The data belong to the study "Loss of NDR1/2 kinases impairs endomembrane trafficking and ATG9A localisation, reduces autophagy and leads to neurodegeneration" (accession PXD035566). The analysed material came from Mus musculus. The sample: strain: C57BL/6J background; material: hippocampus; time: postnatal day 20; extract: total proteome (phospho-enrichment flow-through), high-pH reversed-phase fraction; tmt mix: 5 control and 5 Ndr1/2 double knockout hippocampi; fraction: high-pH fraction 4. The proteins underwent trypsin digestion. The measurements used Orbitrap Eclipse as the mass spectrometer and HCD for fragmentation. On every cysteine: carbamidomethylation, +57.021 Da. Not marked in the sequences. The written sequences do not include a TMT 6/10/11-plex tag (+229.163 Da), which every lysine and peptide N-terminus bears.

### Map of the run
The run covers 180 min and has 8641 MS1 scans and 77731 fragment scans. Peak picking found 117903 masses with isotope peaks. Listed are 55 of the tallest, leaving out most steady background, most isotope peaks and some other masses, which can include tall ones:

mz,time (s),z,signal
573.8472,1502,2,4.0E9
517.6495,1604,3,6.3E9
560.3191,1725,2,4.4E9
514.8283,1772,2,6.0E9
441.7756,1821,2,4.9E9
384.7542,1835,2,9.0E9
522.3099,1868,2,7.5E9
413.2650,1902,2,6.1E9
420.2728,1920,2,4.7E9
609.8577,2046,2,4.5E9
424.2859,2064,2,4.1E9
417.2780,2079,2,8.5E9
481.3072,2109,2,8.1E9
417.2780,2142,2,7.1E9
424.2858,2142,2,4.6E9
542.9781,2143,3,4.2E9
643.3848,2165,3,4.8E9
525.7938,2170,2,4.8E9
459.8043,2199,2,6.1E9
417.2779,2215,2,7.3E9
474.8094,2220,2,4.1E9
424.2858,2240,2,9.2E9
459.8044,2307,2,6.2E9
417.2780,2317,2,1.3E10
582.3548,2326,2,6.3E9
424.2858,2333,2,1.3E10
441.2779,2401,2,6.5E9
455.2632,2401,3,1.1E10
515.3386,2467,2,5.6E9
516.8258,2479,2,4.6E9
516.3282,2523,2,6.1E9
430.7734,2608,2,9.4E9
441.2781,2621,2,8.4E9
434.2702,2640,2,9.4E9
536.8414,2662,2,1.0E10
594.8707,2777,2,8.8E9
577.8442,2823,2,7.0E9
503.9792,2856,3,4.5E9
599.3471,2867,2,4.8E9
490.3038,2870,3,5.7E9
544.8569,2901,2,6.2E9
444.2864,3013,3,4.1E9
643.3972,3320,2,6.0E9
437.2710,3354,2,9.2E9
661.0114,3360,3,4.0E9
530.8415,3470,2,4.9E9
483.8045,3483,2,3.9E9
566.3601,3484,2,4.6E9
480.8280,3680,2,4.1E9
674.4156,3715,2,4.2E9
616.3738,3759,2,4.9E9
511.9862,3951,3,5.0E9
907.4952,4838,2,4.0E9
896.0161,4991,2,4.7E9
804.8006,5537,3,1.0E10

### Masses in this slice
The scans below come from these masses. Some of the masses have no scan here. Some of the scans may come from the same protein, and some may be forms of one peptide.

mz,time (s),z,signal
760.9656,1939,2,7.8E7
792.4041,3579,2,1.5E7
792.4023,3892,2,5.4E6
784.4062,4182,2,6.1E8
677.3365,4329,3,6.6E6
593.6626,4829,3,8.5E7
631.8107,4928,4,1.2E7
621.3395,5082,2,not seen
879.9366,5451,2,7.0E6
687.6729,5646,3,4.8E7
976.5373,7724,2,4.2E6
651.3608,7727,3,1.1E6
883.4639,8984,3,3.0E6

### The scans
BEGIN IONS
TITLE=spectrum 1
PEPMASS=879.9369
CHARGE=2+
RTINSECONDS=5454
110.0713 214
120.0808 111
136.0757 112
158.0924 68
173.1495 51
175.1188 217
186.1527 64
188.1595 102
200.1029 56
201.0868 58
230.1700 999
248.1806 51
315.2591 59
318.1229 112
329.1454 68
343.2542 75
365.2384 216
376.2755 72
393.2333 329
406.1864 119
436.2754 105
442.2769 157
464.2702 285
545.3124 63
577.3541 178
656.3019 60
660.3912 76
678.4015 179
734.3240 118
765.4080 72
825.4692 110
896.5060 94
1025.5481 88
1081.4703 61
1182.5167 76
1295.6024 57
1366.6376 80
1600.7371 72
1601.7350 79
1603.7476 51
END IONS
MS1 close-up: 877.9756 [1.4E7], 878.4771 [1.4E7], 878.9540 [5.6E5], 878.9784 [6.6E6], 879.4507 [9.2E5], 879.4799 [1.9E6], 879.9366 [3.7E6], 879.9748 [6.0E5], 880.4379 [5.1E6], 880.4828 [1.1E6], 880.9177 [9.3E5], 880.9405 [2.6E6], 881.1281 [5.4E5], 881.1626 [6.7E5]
Labelled peaks:
- 120.0808: immonium F
- 136.0757: immonium Y
- 158.0924: y1-NH3
- 175.1188: y1
- 200.1029: internal-AQ
- 201.0868: internal-AE
- 230.1700: whole tag
- 318.1229: y2-NH3
- 329.1454: internal-EAQ
- 365.2384: a1
- 393.2333: b1
- 406.1864: y3
- 436.2754: a2
- 464.2702: b2
- 577.3541: b3
- 660.3912: b4-H2O
- 678.4015: b4
- 734.3240: y6
- 825.4692: b5
- 896.5060: b6
- 1025.5481: b7
- 1081.4703: y9
- 1182.5167: y10
- 1295.6024: y11
- 1366.6376: y12
Candidates:
1. YALTFAEAQEACR [almost certain]
Source protein: Neurocan core protein (Ncan, P55066)

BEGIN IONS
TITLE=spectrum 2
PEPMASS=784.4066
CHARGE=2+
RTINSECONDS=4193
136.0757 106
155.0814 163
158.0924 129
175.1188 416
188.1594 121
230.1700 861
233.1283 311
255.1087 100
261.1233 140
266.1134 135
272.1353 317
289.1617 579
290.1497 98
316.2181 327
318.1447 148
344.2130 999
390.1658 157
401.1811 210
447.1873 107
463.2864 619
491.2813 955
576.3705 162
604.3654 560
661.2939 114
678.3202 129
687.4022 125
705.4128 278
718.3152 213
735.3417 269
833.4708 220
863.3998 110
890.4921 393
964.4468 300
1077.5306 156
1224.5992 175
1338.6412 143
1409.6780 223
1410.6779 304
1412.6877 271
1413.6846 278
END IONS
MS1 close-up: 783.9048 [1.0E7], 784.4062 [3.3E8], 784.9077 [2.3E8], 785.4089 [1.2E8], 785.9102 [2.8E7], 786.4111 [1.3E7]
Labelled peaks:
- 136.0757: immonium Y
- 155.0814: internal-GP
- 158.0924: y1-NH3
- 175.1188: y1
- 230.1700: whole tag
- 233.1283: internal-PY-CO
- 261.1233: internal-PY
- 272.1353: y2-NH3
- 289.1617: y2
- 316.2181: a1
- 318.1447: internal-GPY
- 344.2130: b1
- 390.1658: internal-PYE
- 401.1811: y3-NH3
- 447.1873: internal-GPYE
- 463.2864: a2
- 491.2813: b2
- 576.3705: a3
- 604.3654: b3
- 661.2939: y5-NH3
- 678.3202: y5
- 687.4022: b4-H2O
- 705.4128: b4
- 718.3152: y6-NH3
- 735.3417: y6
- 833.4708: b5
- 863.3998: y7
- 890.4921: b6
- 964.4468: y8
- 1077.5306: y9
- 1224.5992: y10
Candidates:
1. NFITQGPYENR [almost certain]
Source protein: V-type proton ATPase subunit B, brain isoform (Atp6v1b2, P62814) (or a close relative)

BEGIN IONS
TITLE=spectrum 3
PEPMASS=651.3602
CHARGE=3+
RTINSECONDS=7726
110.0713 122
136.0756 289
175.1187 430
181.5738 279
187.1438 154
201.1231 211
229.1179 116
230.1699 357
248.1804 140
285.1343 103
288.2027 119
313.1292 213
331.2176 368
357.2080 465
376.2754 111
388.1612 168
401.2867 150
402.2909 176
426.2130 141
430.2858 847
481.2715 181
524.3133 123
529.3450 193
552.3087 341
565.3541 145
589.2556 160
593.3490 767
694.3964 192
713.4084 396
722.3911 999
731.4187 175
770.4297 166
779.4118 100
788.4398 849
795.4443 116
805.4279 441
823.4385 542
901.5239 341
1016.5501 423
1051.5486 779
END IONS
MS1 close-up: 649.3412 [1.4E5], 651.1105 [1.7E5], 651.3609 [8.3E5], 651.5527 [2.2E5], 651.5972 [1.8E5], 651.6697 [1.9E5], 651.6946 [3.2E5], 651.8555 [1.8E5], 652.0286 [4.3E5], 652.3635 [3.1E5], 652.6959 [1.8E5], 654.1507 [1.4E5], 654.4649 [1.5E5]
Labelled peaks:
- 136.0756: immonium Y
- 175.1187: y1
- 201.1231: internal-LD-CO
- 229.1179: internal-LD
- 230.1699: whole tag
- 288.2027: y2
- 331.2176: b1
- 388.1612: internal-GW(ox)Q
- 401.2867: y3
- 402.2909: a2
- 430.2858: b2
- 529.3450: y4
- 565.3541: a3
- 593.3490: b3
- 694.3964: a4
- 722.3911: b4
- 731.4187: y5
- 788.4398: y6
- 795.4443: a5
- 805.4279: b5-H2O
- 823.4385: b5
- 901.5239: y7
- 1016.5501: y8
- 1051.5486: b7
Candidates:
1. TVYETLDIGW(ox)QLLR [highly likely]
Source protein: V-type proton ATPase subunit B, brain isoform (Atp6v1b2, P62814)

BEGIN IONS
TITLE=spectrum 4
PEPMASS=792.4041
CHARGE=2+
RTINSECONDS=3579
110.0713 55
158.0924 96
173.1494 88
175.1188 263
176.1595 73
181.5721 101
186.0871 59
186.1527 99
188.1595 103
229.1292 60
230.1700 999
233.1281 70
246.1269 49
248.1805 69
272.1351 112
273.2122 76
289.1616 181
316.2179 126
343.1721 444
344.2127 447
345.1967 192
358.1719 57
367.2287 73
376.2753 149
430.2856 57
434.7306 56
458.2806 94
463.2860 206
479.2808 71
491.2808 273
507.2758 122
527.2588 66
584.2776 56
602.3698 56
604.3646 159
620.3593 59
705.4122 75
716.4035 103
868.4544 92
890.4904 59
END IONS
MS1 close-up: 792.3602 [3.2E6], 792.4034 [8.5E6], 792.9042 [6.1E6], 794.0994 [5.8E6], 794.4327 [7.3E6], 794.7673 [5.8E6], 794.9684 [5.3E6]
Against scan 2, this peptide measures about 15.99 Da heavier. Recurring here: that scan's b1, b2, b3, b4, b6, y1 and y2.
Labelled peaks:
- 158.0924: y1-NH3
- 175.1188: y1
- 230.1700: whole tag
- 272.1351: y2-NH3
- 289.1616: y2
- 316.2179: a1
- 344.2127: b1
- 463.2860: a2
- 491.2808: b2
- 604.3646: b3
- 705.4122: b4
- 890.4904: b6
Candidates:
1. NFITQGP(ox)YENR [more likely than not]
Source protein: V-type proton ATPase subunit B, brain isoform (Atp6v1b2, P62814) (or a close relative), if the peptide is right

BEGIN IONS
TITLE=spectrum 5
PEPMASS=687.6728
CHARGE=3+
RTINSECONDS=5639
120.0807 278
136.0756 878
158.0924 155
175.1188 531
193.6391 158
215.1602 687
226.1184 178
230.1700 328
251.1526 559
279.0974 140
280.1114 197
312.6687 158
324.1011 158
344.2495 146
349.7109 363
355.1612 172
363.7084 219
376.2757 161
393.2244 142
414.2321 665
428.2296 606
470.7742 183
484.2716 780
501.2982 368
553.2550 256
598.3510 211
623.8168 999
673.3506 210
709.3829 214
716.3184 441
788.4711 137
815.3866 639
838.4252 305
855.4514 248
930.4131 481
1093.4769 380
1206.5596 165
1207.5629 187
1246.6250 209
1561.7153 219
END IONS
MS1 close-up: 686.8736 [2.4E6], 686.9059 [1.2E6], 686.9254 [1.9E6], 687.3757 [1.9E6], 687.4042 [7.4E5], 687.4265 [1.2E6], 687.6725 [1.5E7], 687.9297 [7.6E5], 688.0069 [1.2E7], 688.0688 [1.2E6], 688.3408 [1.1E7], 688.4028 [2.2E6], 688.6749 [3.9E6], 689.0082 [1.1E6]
Labelled peaks:
- 120.0807: immonium F
- 136.0756: immonium Y
- 158.0924: y1-NH3
- 175.1188: y1
- 193.6391: b1++
- 226.1184: internal-PQ
- 230.1700: whole tag
- 251.1526: b2++
- 279.0974: internal-YD
- 324.1011: internal-YC
- 355.1612: internal-PQE
- 363.7084: b4++
- 393.2244: y3
- 428.2296: b5++
- 484.2716: b2-NH3
- 501.2982: b2
- 553.2550: y4
- 598.3510: b3
- 623.8168: b8++
- 673.3506: b9++
- 709.3829: b4-NH3
- 716.3184: y5
- 815.3866: y6
- 838.4252: b5-NH3
- 855.4514: b5
- 930.4131: y7
- 1093.4769: y8
- 1206.5596: y9
- 1207.5629: y9 13C
- 1246.6250: b8
Candidates:
1. RDPQELYDVYCFAR [almost certain]
Source protein: Neurocan core protein (Ncan, P55066)

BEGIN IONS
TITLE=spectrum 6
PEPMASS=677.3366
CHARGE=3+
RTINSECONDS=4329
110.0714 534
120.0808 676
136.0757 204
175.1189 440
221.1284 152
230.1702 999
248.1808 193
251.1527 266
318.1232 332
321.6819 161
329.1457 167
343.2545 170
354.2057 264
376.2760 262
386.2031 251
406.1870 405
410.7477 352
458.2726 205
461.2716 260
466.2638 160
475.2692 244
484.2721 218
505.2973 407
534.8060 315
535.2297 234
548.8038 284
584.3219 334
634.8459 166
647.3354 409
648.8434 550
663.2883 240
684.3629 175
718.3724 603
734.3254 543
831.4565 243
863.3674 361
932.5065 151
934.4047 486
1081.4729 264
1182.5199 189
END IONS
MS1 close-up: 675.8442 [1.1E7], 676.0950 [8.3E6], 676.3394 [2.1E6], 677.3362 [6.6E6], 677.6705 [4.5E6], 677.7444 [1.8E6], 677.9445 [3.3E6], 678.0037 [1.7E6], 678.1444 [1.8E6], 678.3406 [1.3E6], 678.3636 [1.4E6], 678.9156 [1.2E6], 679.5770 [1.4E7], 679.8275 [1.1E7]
Compared with scan 1, the neutral mass is about 271.13 Da heavier. The peaks in common include that scan's y1, y3, y6, y9 and y10.
Labelled peaks:
- 120.0808: immonium F
- 136.0757: immonium Y
- 175.1189: y1
- 230.1702: whole tag
- 251.1527: b2++
- 318.1232: y2-NH3
- 329.1457: internal-EAQ
- 406.1870: y3
- 466.2638: b6-H2O++
- 475.2692: b6++
- 484.2721: b2-NH3
- 535.2297: y4
- 548.8038: b7++
- 584.3219: b8++
- 647.3354: b3-NH3
- 648.8434: b9++
- 663.2883: y5
- 684.3629: b10++
- 718.3724: b4-NH3
- 734.3254: y6
- 831.4565: b5-NH3
- 863.3674: y7
- 932.5065: b6-NH3
- 934.4047: y8
- 1081.4729: y9
- 1182.5199: y10
Candidates:
1. DRYALTFAEAQEACR [almost certain]
Source protein: Neurocan core protein (Ncan, P55066)

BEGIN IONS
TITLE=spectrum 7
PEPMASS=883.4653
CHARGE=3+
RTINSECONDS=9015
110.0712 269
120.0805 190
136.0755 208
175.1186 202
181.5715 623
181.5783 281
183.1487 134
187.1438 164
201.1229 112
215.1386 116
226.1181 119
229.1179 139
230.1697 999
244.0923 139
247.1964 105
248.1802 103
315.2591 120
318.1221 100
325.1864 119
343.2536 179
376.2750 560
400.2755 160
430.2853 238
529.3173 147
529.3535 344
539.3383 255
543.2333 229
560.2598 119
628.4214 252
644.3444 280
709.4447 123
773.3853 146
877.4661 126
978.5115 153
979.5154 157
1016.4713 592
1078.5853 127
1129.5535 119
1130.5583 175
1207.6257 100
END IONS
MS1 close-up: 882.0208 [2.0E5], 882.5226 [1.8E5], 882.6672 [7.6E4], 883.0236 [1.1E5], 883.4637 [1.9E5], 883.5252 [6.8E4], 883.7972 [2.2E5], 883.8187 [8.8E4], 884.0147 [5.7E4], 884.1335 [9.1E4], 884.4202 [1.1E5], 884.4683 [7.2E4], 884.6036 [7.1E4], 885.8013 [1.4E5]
Labelled peaks:
- 110.0712: immonium H
- 120.0805: immonium F
- 136.0755: immonium Y
- 175.1186: y1
- 230.1697: whole tag
- 400.2755: b2
- 529.3173: b3
- 644.3444: b4
- 773.3853: b5
- 877.4661: y7
- 978.5115: y8
- 979.5154: y8 13C
- 1016.4713: b7
- 1129.5535: b8
Candidates:
1. GIEDEQDLVTLEVTGVVFHYR [highly likely]
Source protein: Neurocan core protein (Ncan, P55066)

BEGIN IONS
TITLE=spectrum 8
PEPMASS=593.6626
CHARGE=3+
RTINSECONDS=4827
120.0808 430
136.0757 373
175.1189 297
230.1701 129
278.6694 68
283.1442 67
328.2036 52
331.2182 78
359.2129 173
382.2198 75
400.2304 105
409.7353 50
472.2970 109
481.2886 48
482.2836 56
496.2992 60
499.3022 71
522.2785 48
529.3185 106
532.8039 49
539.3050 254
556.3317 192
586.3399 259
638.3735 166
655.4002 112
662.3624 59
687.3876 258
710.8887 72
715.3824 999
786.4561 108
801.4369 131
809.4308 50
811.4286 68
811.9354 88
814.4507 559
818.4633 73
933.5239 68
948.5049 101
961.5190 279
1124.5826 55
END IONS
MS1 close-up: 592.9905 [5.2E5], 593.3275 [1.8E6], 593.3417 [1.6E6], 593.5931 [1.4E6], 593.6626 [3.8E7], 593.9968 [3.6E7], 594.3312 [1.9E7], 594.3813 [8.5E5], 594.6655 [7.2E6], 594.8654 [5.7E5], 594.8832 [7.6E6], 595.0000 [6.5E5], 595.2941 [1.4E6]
Labelled peaks:
- 120.0808: immonium F
- 136.0757: immonium Y
- 175.1189: y1
- 230.1701: whole tag
- 278.6694: y5++
- 328.2036: y6++
- 331.2182: y2
- 359.2129: b1
- 382.2198: internal-GPAR
- 409.7353: y7++
- 472.2970: b2
- 482.2836: y4-NH3
- 529.3185: b3
- 532.8039: y9++
- 539.3050: y5-NH3
- 556.3317: y5
- 586.3399: b4
- 638.3735: y6-NH3
- 655.4002: y6
- 687.3876: a5
- 710.8887: y13++
- 715.3824: b5
- 786.4561: a6
- 801.4369: y7-NH3
- 814.4507: b6
- 818.4633: y7
- 933.5239: a7
- 948.5049: y8-NH3
- 961.5190: b7
- 1124.5826: b8
Candidates:
1. ELGGEVFYVGPARR [almost certain]
Source protein: Neurocan core protein (Ncan, P55066)

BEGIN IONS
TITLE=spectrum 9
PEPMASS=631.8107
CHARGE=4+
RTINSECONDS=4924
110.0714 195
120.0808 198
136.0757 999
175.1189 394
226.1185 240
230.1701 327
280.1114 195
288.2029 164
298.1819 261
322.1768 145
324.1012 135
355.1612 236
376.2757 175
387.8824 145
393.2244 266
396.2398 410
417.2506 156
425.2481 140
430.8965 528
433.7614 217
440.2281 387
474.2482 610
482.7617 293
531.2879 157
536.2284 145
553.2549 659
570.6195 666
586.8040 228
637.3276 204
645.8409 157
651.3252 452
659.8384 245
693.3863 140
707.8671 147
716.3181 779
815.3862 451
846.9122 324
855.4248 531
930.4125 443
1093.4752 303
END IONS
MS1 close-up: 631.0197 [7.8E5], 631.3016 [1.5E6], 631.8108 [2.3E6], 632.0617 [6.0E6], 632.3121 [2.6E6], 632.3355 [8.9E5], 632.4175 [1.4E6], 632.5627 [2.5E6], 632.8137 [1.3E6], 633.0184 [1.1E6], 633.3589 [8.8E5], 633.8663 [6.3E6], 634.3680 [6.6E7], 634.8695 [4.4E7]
Compared with scan 5, the neutral mass is about 463.22 Da heavier. The peaks in common include scan 5's y1, y3, y4, y5, y6, y7 and y8. Moved by the same mass, divided by the ion's charge: that scan's b1++ to 425.2481 (b5++ here), b2++ to 482.7617 (b6++ here), b5++ to 659.8384 (b9++ here), b8++ to 855.4248 (b12++ here).
Labelled peaks:
- 120.0808: immonium F
- 136.0757: immonium Y
- 175.1189: y1
- 226.1185: internal-PQ
- 230.1701: whole tag
- 322.1768: b6+++
- 324.1012: internal-YC
- 355.1612: internal-PQE
- 393.2244: y3
- 425.2481: b5++
- 440.2281: b9+++
- 474.2482: b6-NH3++
- 482.7617: b6++
- 531.2879: b7++
- 536.2284: y4-NH3
- 553.2549: y4
- 570.6195: b12+++
- 586.8040: b8-NH3++
- 651.3252: b9-NH3++
- 659.8384: b9++
- 693.3863: b4
- 707.8671: b10-NH3++
- 716.3181: y5
- 815.3862: y6
- 846.9122: b12-NH3++
- 855.4248: b12++
- 930.4125: y7
- 1093.4752: y8
Candidates:
1. SYGRRDPQELYDVYCFAR [almost certain]
Source protein: Neurocan core protein (Ncan, P55066)

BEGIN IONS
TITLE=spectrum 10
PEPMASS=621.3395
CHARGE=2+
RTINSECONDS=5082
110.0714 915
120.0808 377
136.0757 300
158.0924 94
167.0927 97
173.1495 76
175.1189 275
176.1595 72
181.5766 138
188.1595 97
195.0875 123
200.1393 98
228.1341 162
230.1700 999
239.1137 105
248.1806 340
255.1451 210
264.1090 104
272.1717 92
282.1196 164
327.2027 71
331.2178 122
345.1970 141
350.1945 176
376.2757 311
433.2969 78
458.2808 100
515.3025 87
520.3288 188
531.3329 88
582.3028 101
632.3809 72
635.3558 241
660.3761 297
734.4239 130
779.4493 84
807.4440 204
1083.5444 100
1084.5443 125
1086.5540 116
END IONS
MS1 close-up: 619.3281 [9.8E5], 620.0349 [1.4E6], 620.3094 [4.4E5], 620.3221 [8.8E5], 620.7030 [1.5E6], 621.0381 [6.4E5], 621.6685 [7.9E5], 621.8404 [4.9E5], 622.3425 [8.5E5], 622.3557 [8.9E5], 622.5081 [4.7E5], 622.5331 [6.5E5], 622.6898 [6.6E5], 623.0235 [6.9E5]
Labelled peaks:
- 120.0808: immonium F
- 136.0757: immonium Y
- 158.0924: y1-NH3
- 175.1189: y1
- 230.1700: whole tag
- 255.1451: y2-NH3
- 272.1717: y2
- 331.2178: b1
- 531.3329: b3
- 582.3028: y4
- 632.3809: a4
- 660.3761: b4
- 779.4493: a5
- 807.4440: b5
Candidates:
1. TLSEFYPR [almost certain]
Source protein: V-type proton ATPase subunit B, brain isoform (Atp6v1b2, P62814)

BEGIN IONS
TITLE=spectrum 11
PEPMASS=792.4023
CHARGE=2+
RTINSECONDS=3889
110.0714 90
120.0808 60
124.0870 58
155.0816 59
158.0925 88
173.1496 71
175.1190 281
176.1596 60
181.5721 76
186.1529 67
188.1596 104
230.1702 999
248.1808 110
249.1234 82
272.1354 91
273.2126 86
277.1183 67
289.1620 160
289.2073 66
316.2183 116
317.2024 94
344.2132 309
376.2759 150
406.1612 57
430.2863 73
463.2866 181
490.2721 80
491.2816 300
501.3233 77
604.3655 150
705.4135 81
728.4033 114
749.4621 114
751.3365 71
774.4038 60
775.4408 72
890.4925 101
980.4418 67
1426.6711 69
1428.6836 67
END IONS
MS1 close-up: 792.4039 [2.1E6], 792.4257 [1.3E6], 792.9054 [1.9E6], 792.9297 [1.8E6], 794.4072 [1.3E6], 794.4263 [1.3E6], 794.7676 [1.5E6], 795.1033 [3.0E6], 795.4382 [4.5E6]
Relative to scan 2, the neutral mass is about 15.99 Da heavier. Recurring here: that scan's b1, b2, b3, b4, b6, y1 and y2. Moved by the same mass: that scan's y6 to 751.3365, y8 to 980.4418.
Labelled peaks:
- 120.0808: immonium F
- 158.0925: y1-NH3
- 175.1190: y1
- 230.1702: whole tag
- 249.1234: internal-P(ox)Y-CO
- 272.1354: y2-NH3
- 277.1183: internal-P(ox)Y
- 289.1620: y2
- 316.2183: a1
- 344.2132: b1
- 406.1612: internal-P(ox)YE
- 463.2866: a2
- 491.2816: b2
- 604.3655: b3
- 705.4135: b4
- 751.3365: y6
- 890.4925: b6
- 980.4418: y8
Candidates:
1. NFITQGP(ox)YENR [more likely than not]
Source protein: V-type proton ATPase subunit B, brain isoform (Atp6v1b2, P62814) (or a close relative), if the peptide is right

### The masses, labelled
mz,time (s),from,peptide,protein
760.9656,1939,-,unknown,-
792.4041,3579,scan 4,NFITQGP(ox)YENR (uncertain),"Atp6v1b2 (or a close relative), if the peptide is right"
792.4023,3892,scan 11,NFITQGP(ox)YENR (uncertain),"Atp6v1b2 (or a close relative), if the peptide is right"
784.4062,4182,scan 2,NFITQGPYENR,Atp6v1b2 (or a close relative)
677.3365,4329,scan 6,DRYALTFAEAQEACR,Ncan
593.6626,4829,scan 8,ELGGEVFYVGPARR,Ncan
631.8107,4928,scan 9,SYGRRDPQELYDVYCFAR,Ncan
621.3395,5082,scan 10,TLSEFYPR,Atp6v1b2
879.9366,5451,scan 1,YALTFAEAQEACR,Ncan
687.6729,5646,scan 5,RDPQELYDVYCFAR,Ncan
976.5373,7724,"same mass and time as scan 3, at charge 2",TVYETLDIGW(ox)QLLR,Atp6v1b2
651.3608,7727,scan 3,TVYETLDIGW(ox)QLLR,Atp6v1b2
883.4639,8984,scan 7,GIEDEQDLVTLEVTGVVFHYR,Ncan

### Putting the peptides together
- Scans 1, 5, 6, 7, 8 and 9: 6 peptides of Neurocan core protein (Ncan, P55066). These scans cover residues 144-164, 168-182 and 238-269 of its 1268 residues.
- Scans 2, 3 and 10: 3 peptides of V-type proton ATPase subunit B, brain isoform (Atp6v1b2, P62814). These scans cover residues 461-485 and 499-506 of its 511 residues. 1 of the peptides could also come from a close relative. Scans 4 and 11 may belong here too.